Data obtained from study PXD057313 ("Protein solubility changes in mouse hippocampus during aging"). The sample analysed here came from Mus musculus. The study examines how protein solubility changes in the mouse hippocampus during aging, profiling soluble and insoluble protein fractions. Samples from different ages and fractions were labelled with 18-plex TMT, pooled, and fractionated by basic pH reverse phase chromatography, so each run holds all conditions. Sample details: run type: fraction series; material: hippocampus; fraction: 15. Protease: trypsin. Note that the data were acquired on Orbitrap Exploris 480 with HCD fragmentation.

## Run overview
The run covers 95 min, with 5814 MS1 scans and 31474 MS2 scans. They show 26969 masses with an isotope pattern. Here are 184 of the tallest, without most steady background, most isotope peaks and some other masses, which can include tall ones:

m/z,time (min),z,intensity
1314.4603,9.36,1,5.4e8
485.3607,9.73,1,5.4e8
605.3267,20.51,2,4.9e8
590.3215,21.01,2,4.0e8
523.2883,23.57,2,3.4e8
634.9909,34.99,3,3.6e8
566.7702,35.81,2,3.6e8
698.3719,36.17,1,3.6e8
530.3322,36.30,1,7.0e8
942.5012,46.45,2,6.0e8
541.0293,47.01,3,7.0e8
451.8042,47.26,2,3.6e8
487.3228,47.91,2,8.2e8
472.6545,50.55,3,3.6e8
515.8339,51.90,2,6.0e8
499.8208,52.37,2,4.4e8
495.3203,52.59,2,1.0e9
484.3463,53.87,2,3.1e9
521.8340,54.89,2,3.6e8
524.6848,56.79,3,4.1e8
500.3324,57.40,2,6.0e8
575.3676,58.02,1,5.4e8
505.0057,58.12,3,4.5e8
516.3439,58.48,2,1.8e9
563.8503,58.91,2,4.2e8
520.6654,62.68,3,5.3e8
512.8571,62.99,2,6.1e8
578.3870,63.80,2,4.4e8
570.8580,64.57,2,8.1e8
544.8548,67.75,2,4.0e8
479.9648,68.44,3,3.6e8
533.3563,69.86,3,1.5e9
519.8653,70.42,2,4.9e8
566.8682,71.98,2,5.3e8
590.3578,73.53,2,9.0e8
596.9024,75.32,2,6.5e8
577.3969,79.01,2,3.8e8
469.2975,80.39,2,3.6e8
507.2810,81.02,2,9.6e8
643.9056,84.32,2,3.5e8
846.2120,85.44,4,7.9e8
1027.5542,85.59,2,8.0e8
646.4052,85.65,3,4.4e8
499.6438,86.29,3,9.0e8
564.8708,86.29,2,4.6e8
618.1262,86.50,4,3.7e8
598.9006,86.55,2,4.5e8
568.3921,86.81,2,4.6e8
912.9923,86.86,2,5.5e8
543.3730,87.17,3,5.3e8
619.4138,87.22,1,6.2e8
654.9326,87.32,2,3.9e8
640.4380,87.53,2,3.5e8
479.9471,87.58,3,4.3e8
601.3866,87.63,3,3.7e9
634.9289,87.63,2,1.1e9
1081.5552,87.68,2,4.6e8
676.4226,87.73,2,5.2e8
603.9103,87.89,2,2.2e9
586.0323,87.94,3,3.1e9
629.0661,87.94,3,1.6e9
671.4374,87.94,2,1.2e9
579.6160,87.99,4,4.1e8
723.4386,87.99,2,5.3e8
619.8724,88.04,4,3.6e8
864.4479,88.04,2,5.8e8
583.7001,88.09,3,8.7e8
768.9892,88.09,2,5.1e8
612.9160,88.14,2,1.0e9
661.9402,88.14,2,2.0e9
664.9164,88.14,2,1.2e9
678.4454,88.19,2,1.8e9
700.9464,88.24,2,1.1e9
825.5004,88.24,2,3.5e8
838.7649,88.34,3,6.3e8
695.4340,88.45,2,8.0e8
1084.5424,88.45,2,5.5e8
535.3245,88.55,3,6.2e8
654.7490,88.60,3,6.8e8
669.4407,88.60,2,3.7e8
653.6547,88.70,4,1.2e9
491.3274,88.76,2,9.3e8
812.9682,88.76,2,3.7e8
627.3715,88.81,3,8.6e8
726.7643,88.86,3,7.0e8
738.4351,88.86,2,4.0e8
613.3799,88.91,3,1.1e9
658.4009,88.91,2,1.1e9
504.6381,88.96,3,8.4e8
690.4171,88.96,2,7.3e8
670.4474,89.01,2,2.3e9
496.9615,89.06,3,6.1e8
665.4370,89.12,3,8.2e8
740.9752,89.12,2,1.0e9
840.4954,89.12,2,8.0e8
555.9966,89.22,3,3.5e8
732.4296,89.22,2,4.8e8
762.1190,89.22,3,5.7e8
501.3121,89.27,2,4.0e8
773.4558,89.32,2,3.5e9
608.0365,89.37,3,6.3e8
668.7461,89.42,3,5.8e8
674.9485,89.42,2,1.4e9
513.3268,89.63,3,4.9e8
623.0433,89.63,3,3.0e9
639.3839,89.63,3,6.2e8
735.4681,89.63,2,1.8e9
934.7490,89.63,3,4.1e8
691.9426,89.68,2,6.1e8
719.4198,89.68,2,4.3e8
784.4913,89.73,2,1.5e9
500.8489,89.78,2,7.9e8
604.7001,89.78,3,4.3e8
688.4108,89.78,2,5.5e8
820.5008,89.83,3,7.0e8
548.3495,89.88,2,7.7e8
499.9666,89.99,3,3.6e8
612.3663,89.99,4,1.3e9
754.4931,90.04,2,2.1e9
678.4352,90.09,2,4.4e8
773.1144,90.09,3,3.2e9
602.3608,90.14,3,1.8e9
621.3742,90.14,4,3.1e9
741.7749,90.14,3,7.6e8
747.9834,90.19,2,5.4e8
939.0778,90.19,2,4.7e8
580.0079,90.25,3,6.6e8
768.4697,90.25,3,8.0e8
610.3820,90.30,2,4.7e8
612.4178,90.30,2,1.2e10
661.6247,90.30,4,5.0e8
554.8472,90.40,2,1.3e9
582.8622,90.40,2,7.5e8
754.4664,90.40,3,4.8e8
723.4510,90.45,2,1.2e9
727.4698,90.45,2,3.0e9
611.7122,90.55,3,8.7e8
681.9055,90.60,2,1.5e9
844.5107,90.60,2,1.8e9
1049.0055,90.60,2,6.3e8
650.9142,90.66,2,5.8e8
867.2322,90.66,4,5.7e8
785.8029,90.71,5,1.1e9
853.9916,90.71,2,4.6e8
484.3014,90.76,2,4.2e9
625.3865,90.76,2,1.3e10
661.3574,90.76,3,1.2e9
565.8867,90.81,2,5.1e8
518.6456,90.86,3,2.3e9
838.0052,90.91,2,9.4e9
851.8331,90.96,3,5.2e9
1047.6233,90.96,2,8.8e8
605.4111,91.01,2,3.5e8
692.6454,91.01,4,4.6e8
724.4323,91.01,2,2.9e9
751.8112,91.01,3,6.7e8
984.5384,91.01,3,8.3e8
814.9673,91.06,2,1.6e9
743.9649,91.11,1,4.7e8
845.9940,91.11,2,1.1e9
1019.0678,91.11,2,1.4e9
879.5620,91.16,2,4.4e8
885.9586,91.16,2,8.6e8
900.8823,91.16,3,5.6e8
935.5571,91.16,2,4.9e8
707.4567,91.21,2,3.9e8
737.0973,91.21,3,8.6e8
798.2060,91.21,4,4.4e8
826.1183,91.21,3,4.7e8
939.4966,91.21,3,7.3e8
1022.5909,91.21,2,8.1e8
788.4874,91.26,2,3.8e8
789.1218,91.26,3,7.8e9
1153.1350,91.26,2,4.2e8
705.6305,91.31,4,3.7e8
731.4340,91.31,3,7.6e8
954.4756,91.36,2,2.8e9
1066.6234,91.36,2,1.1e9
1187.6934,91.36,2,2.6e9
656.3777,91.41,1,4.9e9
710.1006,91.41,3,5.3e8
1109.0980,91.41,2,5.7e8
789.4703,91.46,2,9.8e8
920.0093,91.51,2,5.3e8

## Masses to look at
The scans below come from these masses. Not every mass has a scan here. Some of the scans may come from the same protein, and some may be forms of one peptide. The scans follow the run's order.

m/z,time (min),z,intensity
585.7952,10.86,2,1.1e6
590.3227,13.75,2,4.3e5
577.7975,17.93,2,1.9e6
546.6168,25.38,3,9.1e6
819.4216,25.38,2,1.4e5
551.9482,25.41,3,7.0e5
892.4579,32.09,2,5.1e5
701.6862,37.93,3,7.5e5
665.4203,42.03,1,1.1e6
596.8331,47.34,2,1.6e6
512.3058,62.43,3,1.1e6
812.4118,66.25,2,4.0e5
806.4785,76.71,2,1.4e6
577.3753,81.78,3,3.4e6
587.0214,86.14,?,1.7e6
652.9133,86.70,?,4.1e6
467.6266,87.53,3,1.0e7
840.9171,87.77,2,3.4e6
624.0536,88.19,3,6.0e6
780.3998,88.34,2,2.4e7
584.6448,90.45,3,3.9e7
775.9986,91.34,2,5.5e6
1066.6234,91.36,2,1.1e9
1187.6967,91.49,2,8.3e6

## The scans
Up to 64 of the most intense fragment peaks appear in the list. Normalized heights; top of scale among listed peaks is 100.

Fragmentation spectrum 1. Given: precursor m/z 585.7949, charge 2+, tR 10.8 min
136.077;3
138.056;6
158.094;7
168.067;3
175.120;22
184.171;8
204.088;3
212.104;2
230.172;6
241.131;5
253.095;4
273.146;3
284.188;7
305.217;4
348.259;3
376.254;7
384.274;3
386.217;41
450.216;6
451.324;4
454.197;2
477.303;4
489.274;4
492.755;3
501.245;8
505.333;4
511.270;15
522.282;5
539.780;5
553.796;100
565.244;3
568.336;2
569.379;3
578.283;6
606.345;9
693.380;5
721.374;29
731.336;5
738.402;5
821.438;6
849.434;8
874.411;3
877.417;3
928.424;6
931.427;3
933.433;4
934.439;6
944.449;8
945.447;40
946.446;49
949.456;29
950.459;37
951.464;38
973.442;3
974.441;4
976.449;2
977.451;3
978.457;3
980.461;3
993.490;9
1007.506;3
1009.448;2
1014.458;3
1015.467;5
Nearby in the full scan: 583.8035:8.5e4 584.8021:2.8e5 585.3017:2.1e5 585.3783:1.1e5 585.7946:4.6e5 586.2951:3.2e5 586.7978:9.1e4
Top hit: (+304.21)-ATEDQM(+15.99)R, probability 98%
Source protein: Vacuolar protein sorting-associated protein 16 homolog (Vps16, Q920Q4)
Marked peaks: 158.09 y1-NH3, 175.12 y1, 305.22 whole tag, 348.26 a1, 376.25 b1, 386.22 y3-CH4SO, 450.22 y3, 477.30 b2, 501.25 y4-CH4SO, 553.80 p-CH4SO^2, 565.24 y4, 606.35 b3, 693.38 a4, 721.37 b4, 731.34 y6-CH4SO, 821.44 a5, 849.43 b5, 978.46 b6-H2O

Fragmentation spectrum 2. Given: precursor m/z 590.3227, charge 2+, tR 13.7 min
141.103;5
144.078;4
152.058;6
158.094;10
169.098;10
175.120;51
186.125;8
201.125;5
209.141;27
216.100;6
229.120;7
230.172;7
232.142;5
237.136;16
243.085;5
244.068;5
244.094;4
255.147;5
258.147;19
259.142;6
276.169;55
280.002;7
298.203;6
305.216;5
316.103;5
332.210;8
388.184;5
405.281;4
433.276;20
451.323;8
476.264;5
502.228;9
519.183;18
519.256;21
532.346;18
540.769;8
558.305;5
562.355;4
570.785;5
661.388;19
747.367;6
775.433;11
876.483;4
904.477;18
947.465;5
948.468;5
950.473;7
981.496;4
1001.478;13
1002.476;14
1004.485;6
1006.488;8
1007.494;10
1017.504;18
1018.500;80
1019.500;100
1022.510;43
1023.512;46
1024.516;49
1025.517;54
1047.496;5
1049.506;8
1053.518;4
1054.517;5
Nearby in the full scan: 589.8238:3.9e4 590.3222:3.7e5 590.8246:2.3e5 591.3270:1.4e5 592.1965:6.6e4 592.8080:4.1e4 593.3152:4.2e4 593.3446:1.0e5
Top hit: (+304.21)-QVENETR, probability 98%
Source protein: Leucine zipper protein 1 (Luzp1, Q8R4U7)
Marked peaks: 158.09 y1-NH3, 175.12 y1, 259.14 y2-NH3, 276.17 y2, 305.22 whole tag, 388.18 y3-NH3, 405.28 a1, 433.28 b1, 502.23 y4-NH3, 519.26 y4, 532.35 b2, 661.39 b3, 747.37 y6, 775.43 b4, 876.48 a5, 904.48 b5

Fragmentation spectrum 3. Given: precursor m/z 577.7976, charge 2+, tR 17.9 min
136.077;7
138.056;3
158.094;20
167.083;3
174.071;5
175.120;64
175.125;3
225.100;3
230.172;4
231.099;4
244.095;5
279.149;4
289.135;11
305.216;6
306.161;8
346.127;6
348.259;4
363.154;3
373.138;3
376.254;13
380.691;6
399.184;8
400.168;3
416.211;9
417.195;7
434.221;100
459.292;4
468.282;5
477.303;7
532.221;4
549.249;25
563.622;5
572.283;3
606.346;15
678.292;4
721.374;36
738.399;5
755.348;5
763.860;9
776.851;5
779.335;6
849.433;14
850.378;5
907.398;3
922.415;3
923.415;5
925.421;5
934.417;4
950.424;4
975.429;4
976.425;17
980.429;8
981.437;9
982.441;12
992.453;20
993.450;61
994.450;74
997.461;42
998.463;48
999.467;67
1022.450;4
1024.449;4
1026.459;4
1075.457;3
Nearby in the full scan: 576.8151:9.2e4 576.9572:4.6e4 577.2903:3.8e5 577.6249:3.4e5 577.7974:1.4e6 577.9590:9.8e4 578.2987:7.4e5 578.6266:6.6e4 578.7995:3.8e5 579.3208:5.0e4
Compared with scan 1, this peptide measures about 15.99 Da lighter. Recurring here: that scan's b1, b2, b3, b4, b5 and y1. Shifted by that mass: that scan's y3 to 434.22, y4 to 549.25.
Top hit: (+304.21)-ATEDQMR, probability 99%
Source protein: Vacuolar protein sorting-associated protein 16 homolog (Vps16, Q920Q4)
Marked peaks: 158.09 y1-NH3, 175.12 y1, 289.14 y2-NH3, 305.22 whole tag, 306.16 y2, 346.13 internal TED, 348.26 a1, 373.14 internal EDQ, 376.25 b1, 416.21 y3-H2O, 417.20 y3-NH3, 434.22 y3, 459.29 b2-H2O, 477.30 b2, 532.22 y4-NH3, 549.25 y4, 606.35 b3, 678.29 y5, 721.37 b4, 779.34 y6, 849.43 b5

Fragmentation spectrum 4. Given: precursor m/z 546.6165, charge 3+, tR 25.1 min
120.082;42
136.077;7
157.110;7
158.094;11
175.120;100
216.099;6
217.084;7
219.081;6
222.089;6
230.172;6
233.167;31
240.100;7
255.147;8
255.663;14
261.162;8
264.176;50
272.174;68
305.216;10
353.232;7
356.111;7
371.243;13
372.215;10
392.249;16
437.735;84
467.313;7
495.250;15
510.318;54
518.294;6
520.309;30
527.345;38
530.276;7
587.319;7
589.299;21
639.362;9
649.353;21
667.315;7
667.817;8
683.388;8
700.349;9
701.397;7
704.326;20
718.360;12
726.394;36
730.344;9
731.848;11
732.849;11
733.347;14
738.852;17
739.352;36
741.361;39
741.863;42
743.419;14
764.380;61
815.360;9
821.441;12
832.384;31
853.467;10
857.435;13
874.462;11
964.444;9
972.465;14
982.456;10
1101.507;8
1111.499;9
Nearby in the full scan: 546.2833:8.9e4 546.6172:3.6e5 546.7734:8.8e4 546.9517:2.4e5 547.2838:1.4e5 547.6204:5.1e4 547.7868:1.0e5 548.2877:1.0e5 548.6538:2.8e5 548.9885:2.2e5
Top hit: (+304.21)-SQEDMSEPVRR, probability 99%
Source protein: CLIP-associating protein 2 (Clasp2, Q8BRT1)
Marked peaks: 157.11 y1-H2O, 158.09 y1-NH3, 175.12 y1, 217.08 internal SE, 219.08 internal MS, 255.66 y4-NH3^2, 264.18 y4^2, 305.22 whole tag, 353.23 internal PVR, 372.22 y6^2, 392.25 b1, 437.74 y7^2, 495.25 y8^2, 510.32 y4-NH3, 520.31 b2, 527.35 y4, 639.36 y5-NH3, 649.35 b3, 726.39 y6-NH3, 743.42 y6, 764.38 b4, 857.44 y7-NH3, 874.46 y7, 964.44 b6-H2O, 972.47 y8-NH3, 982.46 b6, 1101.51 y9-NH3, 1111.50 b7

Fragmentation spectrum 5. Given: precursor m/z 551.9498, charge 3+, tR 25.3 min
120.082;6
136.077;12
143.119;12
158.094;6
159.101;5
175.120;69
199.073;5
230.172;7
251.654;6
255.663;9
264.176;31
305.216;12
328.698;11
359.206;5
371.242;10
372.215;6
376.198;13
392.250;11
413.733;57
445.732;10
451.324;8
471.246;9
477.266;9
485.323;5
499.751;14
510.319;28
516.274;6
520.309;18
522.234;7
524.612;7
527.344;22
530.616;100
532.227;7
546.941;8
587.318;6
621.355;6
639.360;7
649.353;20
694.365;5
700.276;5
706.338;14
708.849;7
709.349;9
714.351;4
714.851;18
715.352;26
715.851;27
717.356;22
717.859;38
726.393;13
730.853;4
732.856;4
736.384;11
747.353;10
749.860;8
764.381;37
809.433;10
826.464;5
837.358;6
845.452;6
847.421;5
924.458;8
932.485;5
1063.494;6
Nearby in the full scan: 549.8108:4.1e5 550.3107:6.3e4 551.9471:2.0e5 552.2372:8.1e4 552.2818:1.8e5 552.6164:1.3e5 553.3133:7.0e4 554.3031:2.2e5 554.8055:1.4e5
Relative to scan 4, the neutral mass is about 16.00 Da heavier. Recurring here: that scan's b1, b2, b3, b4, y1, y4, y4^2 and y6^2. Moved by the same mass, divided by the ion's charge: that scan's y7^2 to 445.73.
Top hit: (+304.21)-SQEDM(+15.99)SEPVRR, probability 99%
Source protein: CLIP-associating protein 2 (Clasp2, Q8BRT1)
Marked peaks: 158.09 y1-NH3, 175.12 y1, 255.66 y4-NH3^2, 264.18 y4^2, 305.22 whole tag, 328.70 y5^2, 372.22 y6^2, 392.25 b1, 413.73 y7-CH4SO^2, 445.73 y7^2, 510.32 y4-NH3, 520.31 b2, 527.34 y4, 530.62 p-CH4SO^3, 621.36 a3, 639.36 y5-NH3, 649.35 b3, 726.39 y6-NH3, 736.38 a4, 747.35 b4-NH3, 764.38 b4, 826.46 y7-CH4SO, 847.42 b5-CH4SO, 1063.49 b7-CH4SO

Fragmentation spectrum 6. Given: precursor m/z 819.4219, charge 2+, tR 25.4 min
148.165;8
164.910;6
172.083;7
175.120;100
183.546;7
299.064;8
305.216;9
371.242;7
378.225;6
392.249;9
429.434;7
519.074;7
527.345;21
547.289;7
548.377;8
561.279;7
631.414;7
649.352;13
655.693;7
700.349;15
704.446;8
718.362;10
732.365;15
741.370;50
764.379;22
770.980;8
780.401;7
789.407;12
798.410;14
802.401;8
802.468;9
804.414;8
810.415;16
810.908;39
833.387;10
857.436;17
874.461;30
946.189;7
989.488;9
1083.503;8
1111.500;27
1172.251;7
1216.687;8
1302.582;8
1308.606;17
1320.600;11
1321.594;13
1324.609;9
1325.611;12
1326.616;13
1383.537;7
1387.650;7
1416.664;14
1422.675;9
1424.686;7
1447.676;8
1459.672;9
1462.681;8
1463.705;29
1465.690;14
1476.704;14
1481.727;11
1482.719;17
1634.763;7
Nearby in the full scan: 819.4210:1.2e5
Same neutral mass as scan 4, at another charge and at about the same time. Recurring here: scan 4's b1, b3, b4, b7, y1, y4 and y7.
Top hit: (+304.21)-SQEDMSEPVRR, probability 95%
Source protein: CLIP-associating protein 2 (Clasp2, Q8BRT1)
Marked peaks: 175.12 y1, 305.22 whole tag, 392.25 b1, 527.35 y4, 649.35 b3, 732.37 b10^2, 764.38 b4, 810.42 p-H2O^2, 810.91 p-NH3^2, 857.44 y7-NH3, 874.46 y7, 989.49 y8, 1083.50 a7, 1111.50 b7

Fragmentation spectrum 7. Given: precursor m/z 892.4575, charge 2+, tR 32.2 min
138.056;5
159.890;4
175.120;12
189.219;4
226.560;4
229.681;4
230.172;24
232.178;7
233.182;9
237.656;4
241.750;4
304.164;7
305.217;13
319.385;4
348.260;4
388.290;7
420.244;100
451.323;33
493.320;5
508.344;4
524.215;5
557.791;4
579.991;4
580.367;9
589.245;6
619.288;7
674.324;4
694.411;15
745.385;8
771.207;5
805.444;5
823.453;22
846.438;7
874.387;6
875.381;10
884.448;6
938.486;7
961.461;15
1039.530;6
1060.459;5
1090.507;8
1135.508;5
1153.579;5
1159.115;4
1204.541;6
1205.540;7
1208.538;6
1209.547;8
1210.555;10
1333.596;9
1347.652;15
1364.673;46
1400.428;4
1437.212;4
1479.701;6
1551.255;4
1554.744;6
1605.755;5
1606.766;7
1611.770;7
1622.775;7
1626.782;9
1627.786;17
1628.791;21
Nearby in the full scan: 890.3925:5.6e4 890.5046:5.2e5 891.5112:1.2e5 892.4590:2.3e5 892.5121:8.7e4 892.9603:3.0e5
Top hit: (+304.21)-DPNNTDENEK(+304.21), probability 99%
Source protein: Syntaxin-binding protein 5-like (Stxbp5l, Q5DQR4)
Marked peaks: 305.22 whole tag, 420.24 b1, 451.32 y1, 580.37 y2, 674.32 y9-NH3^2, 694.41 y3, 745.39 b4, 805.44 y4-H2O, 823.45 y4, 846.44 b5, 938.49 y5, 961.46 b6, 1039.53 y6, 1090.51 b7, 1153.58 y7, 1204.54 b8, 1205.54 b8 M+1, 1333.60 b9, 1347.65 y9-NH3, 1364.67 y9

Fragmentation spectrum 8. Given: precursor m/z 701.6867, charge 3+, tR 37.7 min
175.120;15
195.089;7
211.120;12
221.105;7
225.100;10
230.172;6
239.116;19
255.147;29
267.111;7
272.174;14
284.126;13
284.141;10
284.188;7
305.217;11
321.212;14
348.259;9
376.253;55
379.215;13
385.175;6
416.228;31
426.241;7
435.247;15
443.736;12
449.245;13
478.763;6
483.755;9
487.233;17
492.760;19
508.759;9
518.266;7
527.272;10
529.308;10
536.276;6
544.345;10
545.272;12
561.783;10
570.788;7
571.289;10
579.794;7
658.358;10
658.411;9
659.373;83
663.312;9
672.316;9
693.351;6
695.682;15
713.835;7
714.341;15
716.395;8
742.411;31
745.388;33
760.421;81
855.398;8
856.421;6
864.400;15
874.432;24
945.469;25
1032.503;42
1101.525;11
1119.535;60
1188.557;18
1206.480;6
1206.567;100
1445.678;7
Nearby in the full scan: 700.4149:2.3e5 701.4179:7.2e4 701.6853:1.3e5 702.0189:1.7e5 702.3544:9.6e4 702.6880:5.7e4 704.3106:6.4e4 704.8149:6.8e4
Top hit: (+304.21)-APADTHSSSAESIEGSPR, probability 99%
Source protein: Arf-GAP with GTPase, ANK repeat and PH domain-containing protein 1 (Agap1, E9Q3K3)
Marked peaks: 175.12 y1, 211.12 internal TH-CO, 221.11 internal TH-H2O, 225.10 internal HS, 239.12 internal TH, 255.15 y2-NH3, 272.17 y2, 284.13 internal PAD, 305.22 whole tag, 348.26 a1, 376.25 b1, 385.18 internal PADT, 416.23 y4, 449.25 b6^2, 483.76 b7-H2O^2, 492.76 b7^2, 527.27 b8-H2O^2, 536.28 b8^2, 544.35 b3, 545.27 y5, 570.79 b9-H2O^2, 579.79 b9^2, 658.36 y6, 659.37 b4, 663.31 y13-H2O^2, 672.32 y13^2, 695.68 p-H2O^3, 713.84 y14-H2O^2, 714.34 b12-H2O^2, 742.41 b5-H2O, 745.39 y7, 760.42 b5, 855.40 y17-H2O^2, 856.42 y8-H2O, 864.40 y17^2, 874.43 y8, 945.47 y9, 1032.50 y10, 1101.53 y11-H2O, 1119.54 y11, 1188.56 y12-H2O, 1206.57 y12

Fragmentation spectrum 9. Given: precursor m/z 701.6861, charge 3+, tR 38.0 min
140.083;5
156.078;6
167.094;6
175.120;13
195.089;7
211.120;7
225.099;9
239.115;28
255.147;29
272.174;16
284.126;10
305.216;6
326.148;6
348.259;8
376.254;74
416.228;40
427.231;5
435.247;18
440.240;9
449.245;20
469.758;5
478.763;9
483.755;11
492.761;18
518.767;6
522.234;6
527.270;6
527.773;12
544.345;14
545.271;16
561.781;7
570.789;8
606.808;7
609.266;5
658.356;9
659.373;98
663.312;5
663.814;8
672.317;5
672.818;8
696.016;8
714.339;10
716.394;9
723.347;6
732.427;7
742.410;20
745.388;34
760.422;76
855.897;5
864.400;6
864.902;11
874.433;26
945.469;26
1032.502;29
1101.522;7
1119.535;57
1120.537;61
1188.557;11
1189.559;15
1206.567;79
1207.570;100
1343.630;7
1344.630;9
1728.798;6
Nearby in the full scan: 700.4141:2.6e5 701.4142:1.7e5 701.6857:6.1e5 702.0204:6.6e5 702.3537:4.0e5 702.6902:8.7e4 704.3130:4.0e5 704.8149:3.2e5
Same precursor as scan 8 and at about the same time. Shared peaks include that scan's y7, y8, y9, y10, y11, y12, y13^2 and y17^2.
Top hit: (+304.21)-APADTHSSSAESIEGSPR, probability 99%
Source protein: Arf-GAP with GTPase, ANK repeat and PH domain-containing protein 1 (Agap1, E9Q3K3)
Marked peaks: 175.12 y1, 211.12 internal TH-CO, 225.10 internal HS, 239.12 internal TH, 255.15 y2-NH3, 272.17 y2, 284.13 internal PAD, 305.22 whole tag, 326.15 internal THS, 348.26 a1, 376.25 b1, 416.23 y4, 440.24 b6-H2O^2, 449.25 b6^2, 483.76 b7-H2O^2, 492.76 b7^2, 522.23 internal PADTH, 527.27 b8-H2O^2, 544.35 b3, 545.27 y5, 570.79 b9-H2O^2, 609.27 internal PADTHS, 658.36 y6, 659.37 b4, 663.31 y13-H2O^2, 663.81 y13-H2O^2 M+1, 672.32 y13^2, 672.82 y13^2 M+1, 696.02 p-NH3^3, 714.34 b12-H2O^2, 723.35 b12^2, 732.43 a5, 742.41 b5-H2O, 745.39 y7, 760.42 b5, 864.40 y17^2, 864.90 y17^2 M+1, 874.43 y8, 945.47 y9, 1032.50 y10, 1101.52 y11-H2O, 1119.54 y11, 1120.54 y11 M+1, 1188.56 y12-H2O, 1189.56 y12-H2O M+1, 1206.57 y12, 1207.57 y12 M+1, 1343.63 y13, 1344.63 y13 M+1

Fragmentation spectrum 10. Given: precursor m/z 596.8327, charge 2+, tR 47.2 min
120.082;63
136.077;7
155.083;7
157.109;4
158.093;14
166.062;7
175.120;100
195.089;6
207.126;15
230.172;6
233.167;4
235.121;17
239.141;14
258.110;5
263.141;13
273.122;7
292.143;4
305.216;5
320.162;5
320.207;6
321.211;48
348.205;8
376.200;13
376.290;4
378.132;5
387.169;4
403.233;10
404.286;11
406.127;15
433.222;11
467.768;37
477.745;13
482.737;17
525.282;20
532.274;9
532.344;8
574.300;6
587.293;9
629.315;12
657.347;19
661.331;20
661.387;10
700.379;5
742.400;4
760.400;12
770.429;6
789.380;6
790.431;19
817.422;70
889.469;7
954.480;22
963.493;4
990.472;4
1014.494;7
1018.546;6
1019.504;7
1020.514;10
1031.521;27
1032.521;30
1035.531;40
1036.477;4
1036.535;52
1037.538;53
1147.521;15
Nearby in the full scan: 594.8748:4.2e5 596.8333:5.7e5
Top hit: (+304.21)-VQEELDR, probability 80%; (+304.21)-VQEEIDR, probability 10%
Mass alone cannot separate the I and L versions.
Source protein: Cytoplasmic dynein 1 light intermediate chain 2 (Dync1li2, Q6PDL0) (or a close relative)
Marked peaks (top candidate): 157.11 y1-H2O, 158.09 y1-NH3, 175.12 y1, 273.12 y2-NH3, 305.22 whole tag, 376.29 a1, 403.23 y3, 404.29 b1, 532.27 y4, 532.34 b2, 661.39 b3, 789.38 y6, 790.43 b4, 1018.55 b6

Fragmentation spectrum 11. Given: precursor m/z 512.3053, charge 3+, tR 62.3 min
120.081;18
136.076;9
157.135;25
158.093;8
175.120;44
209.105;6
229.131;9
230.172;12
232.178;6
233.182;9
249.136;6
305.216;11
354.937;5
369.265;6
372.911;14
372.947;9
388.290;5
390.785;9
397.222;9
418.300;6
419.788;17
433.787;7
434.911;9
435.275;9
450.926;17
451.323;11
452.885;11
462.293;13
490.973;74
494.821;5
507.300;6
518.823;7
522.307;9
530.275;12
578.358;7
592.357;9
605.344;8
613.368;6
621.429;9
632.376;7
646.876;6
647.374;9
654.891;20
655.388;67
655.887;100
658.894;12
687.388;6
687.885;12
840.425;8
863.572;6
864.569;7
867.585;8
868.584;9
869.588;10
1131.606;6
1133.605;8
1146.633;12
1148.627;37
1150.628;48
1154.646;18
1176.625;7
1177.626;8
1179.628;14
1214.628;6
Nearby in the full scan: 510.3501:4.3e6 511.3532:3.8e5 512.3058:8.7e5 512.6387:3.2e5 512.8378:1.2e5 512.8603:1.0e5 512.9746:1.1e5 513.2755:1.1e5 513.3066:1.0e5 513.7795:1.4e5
Top hit: (+304.21)-K(+304.21)EM(+15.99)SFLR, probability 70%; something unlisted, probability 30%
Source protein: Rho GTPase-activating protein 39 (Arhgap39, P59281), if the peptide is right
Marked peaks: 120.08 immonium F, 158.09 y1-NH3, 175.12 y1, 305.22 whole tag, 369.27 b1^2, 433.79 b2^2, 435.28 y3, 490.97 p-CH4SO^3, 507.30 b3^2, 522.31 y4, 605.34 y5-CH4SO

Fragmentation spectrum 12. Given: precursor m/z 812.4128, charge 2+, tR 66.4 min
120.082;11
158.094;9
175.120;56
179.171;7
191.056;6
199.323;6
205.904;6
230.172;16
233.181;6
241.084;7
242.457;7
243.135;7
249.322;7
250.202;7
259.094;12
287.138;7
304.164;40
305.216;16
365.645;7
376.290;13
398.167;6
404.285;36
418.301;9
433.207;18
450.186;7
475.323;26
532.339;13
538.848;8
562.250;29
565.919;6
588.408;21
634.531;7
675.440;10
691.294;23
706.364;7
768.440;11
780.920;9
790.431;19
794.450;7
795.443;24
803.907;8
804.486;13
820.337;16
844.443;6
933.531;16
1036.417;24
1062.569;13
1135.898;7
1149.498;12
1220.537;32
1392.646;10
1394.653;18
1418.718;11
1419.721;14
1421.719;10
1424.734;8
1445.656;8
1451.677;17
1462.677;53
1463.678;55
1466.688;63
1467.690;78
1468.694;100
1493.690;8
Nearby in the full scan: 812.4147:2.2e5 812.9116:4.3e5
Top hit: (+304.21)-VALSEEEEEER, probability 99%
Source protein: Islet cell autoantigen 1-like protein (Ica1l, Q3TY65)
Marked peaks: 158.09 y1-NH3, 175.12 y1, 287.14 y2-NH3, 304.16 y2, 305.22 whole tag, 376.29 a1, 404.29 b1, 433.21 y3, 475.32 b2, 562.25 y4, 588.41 b3, 675.44 b4, 691.29 y5, 804.49 b5, 820.34 y6, 933.53 b6, 1036.42 y8, 1062.57 b7, 1149.50 y9, 1220.54 y10

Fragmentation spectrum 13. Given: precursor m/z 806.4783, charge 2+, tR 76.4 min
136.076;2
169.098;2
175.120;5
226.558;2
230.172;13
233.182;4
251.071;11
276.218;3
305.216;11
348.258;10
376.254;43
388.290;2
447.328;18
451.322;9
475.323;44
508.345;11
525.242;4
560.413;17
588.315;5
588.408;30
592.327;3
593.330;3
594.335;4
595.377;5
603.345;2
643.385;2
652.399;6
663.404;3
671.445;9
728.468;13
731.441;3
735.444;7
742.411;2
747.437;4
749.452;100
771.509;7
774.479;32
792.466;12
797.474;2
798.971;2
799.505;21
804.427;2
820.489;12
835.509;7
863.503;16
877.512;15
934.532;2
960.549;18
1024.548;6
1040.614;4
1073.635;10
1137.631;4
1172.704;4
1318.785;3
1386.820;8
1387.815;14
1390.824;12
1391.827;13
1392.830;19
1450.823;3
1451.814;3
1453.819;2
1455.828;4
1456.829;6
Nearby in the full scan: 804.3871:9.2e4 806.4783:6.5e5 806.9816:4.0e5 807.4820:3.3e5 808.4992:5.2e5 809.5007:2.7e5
Top hit: (+304.21)-AVIM(+15.99)GAPGSGK(+304.21), probability 99%
Source protein: GTP:AMP phosphotransferase AK3, mitochondrial (Ak3, Q9WTP7)
Marked peaks: 169.10 internal AP, 305.22 whole tag, 348.26 a1, 376.25 b1, 447.33 a2, 451.32 y1, 475.32 b2, 508.35 y2, 560.41 a3, 588.41 b3, 595.38 y3, 652.40 y4, 671.45 b4-CH4SO, 728.47 b5-CH4SO, 731.44 y5-H2O, 735.44 b4, 749.45 y5, 774.48 p-CH4SO^2, 792.47 b5, 797.47 p-H2O^2, 799.51 b6-CH4SO, 820.49 y6, 835.51 a6, 863.50 b6, 877.51 y7, 960.55 b7, 1024.55 y8, 1040.61 b9-CH4SO, 1073.64 y9-CH4SO, 1137.63 y9, 1172.70 y10-CH4SO

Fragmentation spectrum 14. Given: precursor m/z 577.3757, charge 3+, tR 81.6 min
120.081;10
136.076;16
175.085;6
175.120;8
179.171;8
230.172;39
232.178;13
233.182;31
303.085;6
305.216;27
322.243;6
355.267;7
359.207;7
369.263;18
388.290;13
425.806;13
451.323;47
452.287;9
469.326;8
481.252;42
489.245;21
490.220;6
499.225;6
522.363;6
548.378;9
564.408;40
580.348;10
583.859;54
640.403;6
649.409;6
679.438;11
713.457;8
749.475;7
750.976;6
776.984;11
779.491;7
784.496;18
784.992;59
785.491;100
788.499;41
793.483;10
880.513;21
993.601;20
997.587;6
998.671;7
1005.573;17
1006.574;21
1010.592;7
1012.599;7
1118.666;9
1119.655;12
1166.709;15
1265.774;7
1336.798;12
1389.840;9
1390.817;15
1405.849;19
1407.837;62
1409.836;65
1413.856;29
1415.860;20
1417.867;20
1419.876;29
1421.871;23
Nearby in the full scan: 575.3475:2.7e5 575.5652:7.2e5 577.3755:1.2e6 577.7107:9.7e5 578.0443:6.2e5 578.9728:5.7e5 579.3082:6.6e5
Top hit: (+304.21)-K(+304.21)LSNDLK(+304.21), probability 99%
Source protein: Arf-GAP with GTPase, ANK repeat and PH domain-containing protein 1 (Agap1, E9Q3K3)
Marked peaks: 305.22 whole tag, 369.26 b1^2, 425.81 b2^2, 451.32 y1, 469.33 b3^2, 564.41 y2, 583.86 b5^2, 640.40 b6^2, 679.44 y3, 793.48 y4, 880.51 y5, 993.60 y6, 1166.71 b5

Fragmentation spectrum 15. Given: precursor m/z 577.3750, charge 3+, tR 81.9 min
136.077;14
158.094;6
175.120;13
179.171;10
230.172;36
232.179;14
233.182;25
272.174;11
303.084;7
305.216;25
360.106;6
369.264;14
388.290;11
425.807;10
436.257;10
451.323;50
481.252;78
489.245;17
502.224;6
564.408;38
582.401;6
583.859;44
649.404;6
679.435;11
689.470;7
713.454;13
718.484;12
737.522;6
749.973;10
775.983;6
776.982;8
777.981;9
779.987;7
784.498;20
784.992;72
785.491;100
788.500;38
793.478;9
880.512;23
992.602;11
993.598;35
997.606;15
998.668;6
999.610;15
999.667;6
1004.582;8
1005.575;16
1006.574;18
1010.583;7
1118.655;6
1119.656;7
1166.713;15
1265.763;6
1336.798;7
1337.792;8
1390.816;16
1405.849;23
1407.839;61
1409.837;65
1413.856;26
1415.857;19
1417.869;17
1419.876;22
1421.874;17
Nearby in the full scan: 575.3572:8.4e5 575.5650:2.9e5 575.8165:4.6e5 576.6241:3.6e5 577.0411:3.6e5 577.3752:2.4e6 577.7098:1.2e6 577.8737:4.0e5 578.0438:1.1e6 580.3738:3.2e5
Same precursor as scan 14 and at about the same time. Recurring here: that scan's b5, b5^2, y1, y2, y3, y4, y5 and y6.
Top hit: (+304.21)-K(+304.21)LSNDLK(+304.21), probability 99%
Source protein: Arf-GAP with GTPase, ANK repeat and PH domain-containing protein 1 (Agap1, E9Q3K3)
Marked peaks: 305.22 whole tag, 369.26 b1^2, 425.81 b2^2, 451.32 y1, 564.41 y2, 583.86 b5^2, 679.44 y3, 737.52 b1, 793.48 y4, 880.51 y5, 993.60 y6, 1166.71 b5

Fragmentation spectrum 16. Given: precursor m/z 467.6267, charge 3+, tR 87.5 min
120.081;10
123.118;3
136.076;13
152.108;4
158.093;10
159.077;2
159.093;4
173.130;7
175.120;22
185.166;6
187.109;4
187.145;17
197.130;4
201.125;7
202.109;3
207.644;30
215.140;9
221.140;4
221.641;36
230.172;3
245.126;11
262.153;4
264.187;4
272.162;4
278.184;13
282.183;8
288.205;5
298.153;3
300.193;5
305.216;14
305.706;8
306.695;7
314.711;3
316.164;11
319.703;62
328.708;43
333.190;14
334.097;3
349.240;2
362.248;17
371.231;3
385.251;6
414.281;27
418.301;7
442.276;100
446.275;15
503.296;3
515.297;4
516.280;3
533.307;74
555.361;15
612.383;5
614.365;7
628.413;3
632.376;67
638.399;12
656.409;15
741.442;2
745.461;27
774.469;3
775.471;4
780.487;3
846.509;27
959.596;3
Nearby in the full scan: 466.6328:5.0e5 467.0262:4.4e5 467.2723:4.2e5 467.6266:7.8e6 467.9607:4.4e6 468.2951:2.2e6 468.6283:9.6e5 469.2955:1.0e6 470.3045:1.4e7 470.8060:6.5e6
Top hit: (+304.21)-HLTIVSLASR, probability 99%
Source protein: COP9 signalosome complex subunit 7b (Cops7b, Q8BV13)
Marked peaks: 158.09 y1-NH3, 159.08 internal AS, 173.13 internal SL-CO, 175.12 y1, 187.11 internal VS, 187.15 internal LT-CO, 197.13 internal LT-H2O, 201.13 internal SL, 215.14 internal LT, 221.64 b1^2, 245.13 y2-NH3, 262.15 y2, 272.16 internal SLA, 278.18 b2^2, 282.18 internal IVS-H2O, 300.19 internal IVS, 305.22 whole tag, 316.16 y3-NH3, 319.70 b3-H2O^2, 328.71 b3^2, 333.19 y3, 371.23 internal VSLA, 385.25 b4^2, 414.28 a1, 442.28 b1, 446.28 y4, 515.30 y5-H2O, 516.28 y5-NH3, 533.31 y5, 555.36 b2, 614.37 y6-H2O, 628.41 a3, 632.38 y6, 638.40 b3-H2O, 656.41 b3, 745.46 y7, 846.51 y8, 959.60 y9

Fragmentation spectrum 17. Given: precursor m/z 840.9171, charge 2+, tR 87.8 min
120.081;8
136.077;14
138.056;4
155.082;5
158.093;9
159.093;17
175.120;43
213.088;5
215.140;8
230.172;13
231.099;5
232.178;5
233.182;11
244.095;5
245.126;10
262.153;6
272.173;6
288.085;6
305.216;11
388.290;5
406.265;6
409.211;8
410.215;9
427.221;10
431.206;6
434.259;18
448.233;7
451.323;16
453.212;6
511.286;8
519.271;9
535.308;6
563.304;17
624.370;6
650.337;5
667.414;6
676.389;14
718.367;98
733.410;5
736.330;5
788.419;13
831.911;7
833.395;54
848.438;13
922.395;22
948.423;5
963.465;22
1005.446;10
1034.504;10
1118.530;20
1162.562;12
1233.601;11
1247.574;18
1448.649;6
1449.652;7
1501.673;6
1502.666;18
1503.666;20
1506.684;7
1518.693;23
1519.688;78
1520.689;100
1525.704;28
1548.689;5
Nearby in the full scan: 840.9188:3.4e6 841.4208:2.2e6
Top hit: (+304.21)-EELGDDAQAWSR, probability 99%
Source protein: Melanoma-associated antigen D1 (Tro, Q6DIC6)
Marked peaks: 158.09 y1-NH3, 159.09 immonium W, 175.12 y1, 245.13 y2-NH3, 262.15 y2, 288.09 internal GDD, 305.22 whole tag, 406.27 a1, 431.21 y3-NH3, 434.26 b1, 448.23 y3, 519.27 y4, 535.31 a2, 563.30 b2, 676.39 b3, 718.37 y6, 733.41 b4, 831.91 p-H2O^2, 833.40 y7, 848.44 b5, 948.42 y8, 963.47 b6, 1005.45 y9, 1034.50 b7, 1118.53 y10, 1162.56 b8, 1233.60 b9, 1247.57 y11

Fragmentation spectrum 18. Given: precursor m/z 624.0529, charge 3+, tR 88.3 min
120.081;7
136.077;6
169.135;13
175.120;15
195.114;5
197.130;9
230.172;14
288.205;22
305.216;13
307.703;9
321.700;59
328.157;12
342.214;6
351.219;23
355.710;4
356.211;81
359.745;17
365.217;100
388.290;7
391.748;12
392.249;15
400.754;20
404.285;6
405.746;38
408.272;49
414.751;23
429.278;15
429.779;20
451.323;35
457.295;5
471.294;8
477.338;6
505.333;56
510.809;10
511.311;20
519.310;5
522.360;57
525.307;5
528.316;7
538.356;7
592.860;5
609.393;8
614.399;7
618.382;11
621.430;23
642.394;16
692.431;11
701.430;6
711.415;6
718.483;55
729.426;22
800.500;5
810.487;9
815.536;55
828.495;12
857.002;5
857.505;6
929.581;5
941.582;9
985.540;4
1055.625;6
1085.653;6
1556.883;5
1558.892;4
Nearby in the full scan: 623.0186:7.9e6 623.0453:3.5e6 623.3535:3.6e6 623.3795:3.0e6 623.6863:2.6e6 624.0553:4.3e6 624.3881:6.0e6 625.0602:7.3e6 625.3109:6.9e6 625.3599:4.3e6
Top hit: (+304.21)-SLHSVINPPVAK(+304.21), probability 90%
Source protein: Ribosome-releasing factor 2, mitochondrial (Gfm2, Q8R2Q4)
Marked peaks: 169.14 internal PV-CO, 195.11 internal PP, 197.13 internal PV, 305.22 whole tag, 321.70 b3^2, 356.21 b4-H2O^2, 359.75 y4^2, 365.22 b4^2, 392.25 b1, 405.75 b5-H2O^2, 408.27 y5^2, 414.75 b5^2, 451.32 y1, 471.29 b6^2, 477.34 a2, 505.33 b2, 519.31 b7-H2O^2, 522.36 y2, 528.32 b7^2, 614.40 a3, 618.38 p-NH3^3, 621.43 y3, 642.39 b3, 701.43 a4, 711.42 b4-H2O, 718.48 y4, 729.43 b4, 800.50 a5, 810.49 b5-H2O, 815.54 y5, 828.50 b5, 929.58 y6, 941.58 b6, 1055.63 b7

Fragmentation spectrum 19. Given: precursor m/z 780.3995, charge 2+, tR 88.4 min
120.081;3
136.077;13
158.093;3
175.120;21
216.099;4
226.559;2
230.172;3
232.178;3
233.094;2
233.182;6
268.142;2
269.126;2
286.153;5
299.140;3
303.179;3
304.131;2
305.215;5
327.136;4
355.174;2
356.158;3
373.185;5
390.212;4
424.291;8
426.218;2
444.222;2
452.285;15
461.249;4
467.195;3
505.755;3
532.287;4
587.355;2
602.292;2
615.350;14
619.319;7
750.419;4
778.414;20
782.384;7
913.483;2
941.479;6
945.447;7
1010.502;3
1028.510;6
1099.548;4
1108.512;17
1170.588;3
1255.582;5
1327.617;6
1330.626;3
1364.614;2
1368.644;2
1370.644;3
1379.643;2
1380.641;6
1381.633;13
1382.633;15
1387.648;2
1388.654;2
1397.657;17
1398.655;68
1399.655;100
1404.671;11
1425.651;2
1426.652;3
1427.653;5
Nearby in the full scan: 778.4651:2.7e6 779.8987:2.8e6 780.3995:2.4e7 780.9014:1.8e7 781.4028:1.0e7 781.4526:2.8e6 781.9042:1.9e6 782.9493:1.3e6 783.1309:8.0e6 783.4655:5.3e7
Top hit: (+304.21)-FYYYSAASQR, probability 99%
Source protein: Rho GTPase-activating protein 39 (Arhgap39, P59281)
Marked peaks: 120.08 immonium F, 136.08 immonium Y, 158.09 y1-NH3, 175.12 y1, 286.15 y2-NH3, 303.18 y2, 305.22 whole tag, 373.19 y3-NH3, 390.21 y3, 424.29 a1, 444.22 y4-NH3, 452.29 b1, 461.25 y4, 532.29 y5, 587.36 a2, 602.29 y6-NH3, 615.35 b2, 619.32 y6, 750.42 a3, 778.41 b3, 782.38 y7, 913.48 a4, 941.48 b4, 945.45 y8, 1010.50 b5-H2O, 1028.51 b5, 1099.55 b6, 1108.51 y9, 1170.59 b7, 1368.64 b9-NH3

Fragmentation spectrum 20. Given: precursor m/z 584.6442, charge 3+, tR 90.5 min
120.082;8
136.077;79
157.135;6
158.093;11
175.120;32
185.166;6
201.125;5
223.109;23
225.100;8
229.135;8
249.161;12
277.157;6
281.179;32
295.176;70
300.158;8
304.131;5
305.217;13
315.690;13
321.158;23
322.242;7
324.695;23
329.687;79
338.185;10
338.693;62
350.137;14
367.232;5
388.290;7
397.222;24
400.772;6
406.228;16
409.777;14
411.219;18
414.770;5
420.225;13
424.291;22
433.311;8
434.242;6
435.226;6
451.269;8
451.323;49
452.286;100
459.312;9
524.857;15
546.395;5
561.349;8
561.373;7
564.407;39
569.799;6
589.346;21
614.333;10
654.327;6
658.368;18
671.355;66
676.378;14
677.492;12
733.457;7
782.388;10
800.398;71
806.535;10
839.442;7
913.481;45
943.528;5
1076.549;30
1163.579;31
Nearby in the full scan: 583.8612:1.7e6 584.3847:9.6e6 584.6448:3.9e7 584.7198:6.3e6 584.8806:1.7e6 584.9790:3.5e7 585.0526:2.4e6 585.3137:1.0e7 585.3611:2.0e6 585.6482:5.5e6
Top hit: (+304.21)-FHSYLEGYIYR, probability 99%
Source protein: Rho GTPase-activating protein 39 (Arhgap39, P59281)
Marked peaks: 120.08 immonium F, 136.08 immonium Y, 158.09 y1-NH3, 175.12 y1, 225.10 internal HS, 249.16 internal YL-CO, 277.16 internal YL, 295.18 b2^2, 300.16 internal LEG, 305.22 whole tag, 321.16 y2-NH3, 329.69 b3-H2O^2, 338.19 y2, 338.69 b3^2, 350.14 internal EGY, 411.22 b4-H2O^2, 420.23 b4^2, 424.29 a1, 434.24 y3-NH3, 451.27 y3, 452.29 b1, 561.35 a2, 569.80 b7^2, 589.35 b2, 614.33 y4, 654.33 y5-NH3, 658.37 b3-H2O, 671.36 y5, 676.38 b3, 782.39 y6-H2O, 800.40 y6, 839.44 b4, 913.48 y7, 1076.55 y8, 1163.58 y9

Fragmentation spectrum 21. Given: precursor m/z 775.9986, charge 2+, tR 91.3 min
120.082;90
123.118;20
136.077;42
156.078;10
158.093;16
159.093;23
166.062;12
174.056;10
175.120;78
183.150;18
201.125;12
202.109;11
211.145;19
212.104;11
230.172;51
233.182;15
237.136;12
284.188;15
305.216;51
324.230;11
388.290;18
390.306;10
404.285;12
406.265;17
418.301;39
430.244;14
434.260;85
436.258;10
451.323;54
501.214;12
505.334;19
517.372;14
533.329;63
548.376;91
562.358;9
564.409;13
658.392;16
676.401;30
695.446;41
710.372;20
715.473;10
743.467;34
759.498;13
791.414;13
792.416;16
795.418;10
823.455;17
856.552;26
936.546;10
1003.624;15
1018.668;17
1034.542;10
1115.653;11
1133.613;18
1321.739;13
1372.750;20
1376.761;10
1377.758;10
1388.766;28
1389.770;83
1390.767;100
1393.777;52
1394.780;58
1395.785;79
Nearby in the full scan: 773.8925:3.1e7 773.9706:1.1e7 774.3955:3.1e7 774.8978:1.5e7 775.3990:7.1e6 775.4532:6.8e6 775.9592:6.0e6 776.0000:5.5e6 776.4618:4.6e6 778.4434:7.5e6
Top hit: (+304.21)-EVPLIFPK(+304.21), probability 99%
Source protein: Acyl-coenzyme A thioesterase 9, mitochondrial (Acot9, Q9R0X4) (or a close relative)
Marked peaks: 120.08 immonium F, 305.22 whole tag, 324.23 internal PLI, 406.27 a1, 434.26 b1, 451.32 y1, 505.33 a2, 533.33 b2, 548.38 y2, 695.45 y3, 715.47 a4, 743.47 b4, 856.55 b5, 1003.62 b6, 1018.67 y6

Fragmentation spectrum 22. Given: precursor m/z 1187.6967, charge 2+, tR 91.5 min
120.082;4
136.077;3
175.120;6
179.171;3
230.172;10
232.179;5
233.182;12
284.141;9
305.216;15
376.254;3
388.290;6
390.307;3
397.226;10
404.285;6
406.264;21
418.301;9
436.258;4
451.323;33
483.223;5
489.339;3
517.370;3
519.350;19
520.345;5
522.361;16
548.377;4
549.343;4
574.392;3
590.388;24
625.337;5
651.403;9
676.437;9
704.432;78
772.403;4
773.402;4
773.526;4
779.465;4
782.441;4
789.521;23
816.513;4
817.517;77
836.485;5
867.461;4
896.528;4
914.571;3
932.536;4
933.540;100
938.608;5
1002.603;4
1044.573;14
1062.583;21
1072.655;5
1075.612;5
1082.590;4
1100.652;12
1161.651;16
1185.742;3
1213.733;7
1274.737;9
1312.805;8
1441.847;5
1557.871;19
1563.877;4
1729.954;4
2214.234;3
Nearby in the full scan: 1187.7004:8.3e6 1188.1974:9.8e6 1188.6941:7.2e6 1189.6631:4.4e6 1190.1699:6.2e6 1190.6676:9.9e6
Top hit: (+304.21)-TLANLPWIVEPGQEAK(+304.21), probability 99%
Source protein: Ankyrin repeat and sterile alpha motif domain-containing protein 1B (Anks1b, Q8BIZ1)
Marked peaks: 284.14 internal PW, 305.22 whole tag, 397.23 internal LPW, 406.26 b1, 451.32 y1, 483.22 internal PGQEA, 519.35 b2, 522.36 y2, 590.39 b3, 625.34 internal PWIVE, 651.40 y3, 676.44 a4, 704.43 b4, 779.47 y4, 789.52 a5, 817.52 b5, 836.49 y5, 914.57 b6, 933.54 y6, 1044.57 y7-H2O, 1062.58 y7, 1072.66 a7, 1100.65 b7, 1161.65 y8, 1185.74 a8, 1213.73 b8, 1274.74 y9, 1312.81 b9, 1441.85 b10, 1557.87 y11

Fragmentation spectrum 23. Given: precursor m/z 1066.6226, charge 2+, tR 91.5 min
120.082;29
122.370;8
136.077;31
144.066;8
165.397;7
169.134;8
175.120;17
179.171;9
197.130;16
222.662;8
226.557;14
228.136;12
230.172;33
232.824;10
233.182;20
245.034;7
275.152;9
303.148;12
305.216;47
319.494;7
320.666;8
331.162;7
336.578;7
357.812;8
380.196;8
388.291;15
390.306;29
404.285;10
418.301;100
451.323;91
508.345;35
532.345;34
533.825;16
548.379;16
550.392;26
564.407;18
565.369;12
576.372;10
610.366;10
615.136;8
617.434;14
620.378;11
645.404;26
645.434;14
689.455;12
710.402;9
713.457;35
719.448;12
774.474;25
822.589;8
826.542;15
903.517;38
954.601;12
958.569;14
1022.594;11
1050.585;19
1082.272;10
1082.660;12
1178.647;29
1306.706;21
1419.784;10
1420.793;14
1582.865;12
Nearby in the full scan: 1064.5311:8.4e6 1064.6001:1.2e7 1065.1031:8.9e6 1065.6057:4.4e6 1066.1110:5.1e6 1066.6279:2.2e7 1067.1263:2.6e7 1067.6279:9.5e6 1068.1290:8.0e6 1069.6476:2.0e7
Top hit: (+304.21)-LNLEEFQQLYVK(+304.21), probability 99%
Source protein: Visinin-like protein 1 (Vsnl1, P62761)
Marked peaks: 120.08 immonium F, 136.08 immonium Y, 228.14 internal NL, 305.22 whole tag, 390.31 a1, 418.30 b1, 451.32 y1, 532.35 b2, 550.39 y2, 617.43 a3, 645.43 b3, 713.46 y3, 774.47 b4, 826.54 y4, 903.52 b5, 954.60 y5, 1022.59 a6, 1050.59 b6, 1082.66 y6, 1178.65 b7, 1306.71 b8, 1419.78 b9, 1420.79 b9 M+1, 1582.87 b10

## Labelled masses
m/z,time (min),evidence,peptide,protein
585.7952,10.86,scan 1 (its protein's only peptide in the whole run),(+304.21)-ATEDQM(+15.99)R,Vps16 (rests on one peptide)
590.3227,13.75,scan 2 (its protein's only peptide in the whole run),(+304.21)-QVENETR,Luzp1 (rests on one peptide)
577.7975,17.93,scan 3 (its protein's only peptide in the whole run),(+304.21)-ATEDQMR,Vps16 (rests on one peptide)
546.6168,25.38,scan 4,(+304.21)-SQEDMSEPVRR,Clasp2
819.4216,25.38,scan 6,(+304.21)-SQEDMSEPVRR,Clasp2
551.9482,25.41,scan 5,(+304.21)-SQEDM(+15.99)SEPVRR,Clasp2
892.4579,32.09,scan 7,(+304.21)-DPNNTDENEK(+304.21),Stxbp5l
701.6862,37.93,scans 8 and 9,(+304.21)-APADTHSSSAESIEGSPR,Agap1
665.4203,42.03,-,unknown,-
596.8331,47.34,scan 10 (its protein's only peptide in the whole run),(+304.21)-VQEELDR (I or L uncertain),Dync1li2 (or a close relative) (rests on one peptide)
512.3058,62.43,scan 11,(+304.21)-K(+304.21)EM(+15.99)SFLR (uncertain),"Arhgap39, if the peptide is right"
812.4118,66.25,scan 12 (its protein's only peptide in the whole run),(+304.21)-VALSEEEEEER,Ica1l (rests on one peptide)
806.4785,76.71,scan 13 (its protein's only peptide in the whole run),(+304.21)-AVIM(+15.99)GAPGSGK(+304.21),Ak3 (rests on one peptide)
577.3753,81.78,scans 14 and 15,(+304.21)-K(+304.21)LSNDLK(+304.21),Agap1
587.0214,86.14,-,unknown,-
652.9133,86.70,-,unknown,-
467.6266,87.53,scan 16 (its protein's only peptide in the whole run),(+304.21)-HLTIVSLASR,Cops7b (rests on one peptide)
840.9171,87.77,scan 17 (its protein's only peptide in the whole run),(+304.21)-EELGDDAQAWSR,Tro (rests on one peptide)
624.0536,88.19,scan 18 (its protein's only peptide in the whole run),(+304.21)-SLHSVINPPVAK(+304.21),Gfm2 (rests on one peptide)
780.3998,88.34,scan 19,(+304.21)-FYYYSAASQR,Arhgap39
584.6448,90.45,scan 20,(+304.21)-FHSYLEGYIYR,Arhgap39
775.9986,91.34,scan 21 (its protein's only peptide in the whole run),(+304.21)-EVPLIFPK(+304.21),Acot9 (or a close relative) (rests on one peptide)
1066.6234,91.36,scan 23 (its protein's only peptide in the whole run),(+304.21)-LNLEEFQQLYVK(+304.21),Vsnl1 (rests on one peptide)
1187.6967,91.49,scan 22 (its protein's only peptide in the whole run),(+304.21)-TLANLPWIVEPGQEAK(+304.21),Anks1b (rests on one peptide)

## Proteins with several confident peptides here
- Scans 8, 9, 14 and 15: 2 peptides of Arf-GAP with GTPase, ANK repeat and PH domain-containing protein 1 (Agap1, E9Q3K3). These scans cover residues 284-301 and 449-455 of its 1056 residues.
- Scans 19 and 20: 2 peptides of Rho GTPase-activating protein 39 (Arhgap39, P59281). These scans cover residues 80-89 and 814-824 of its 1107 residues. Scan 11 may belong here too.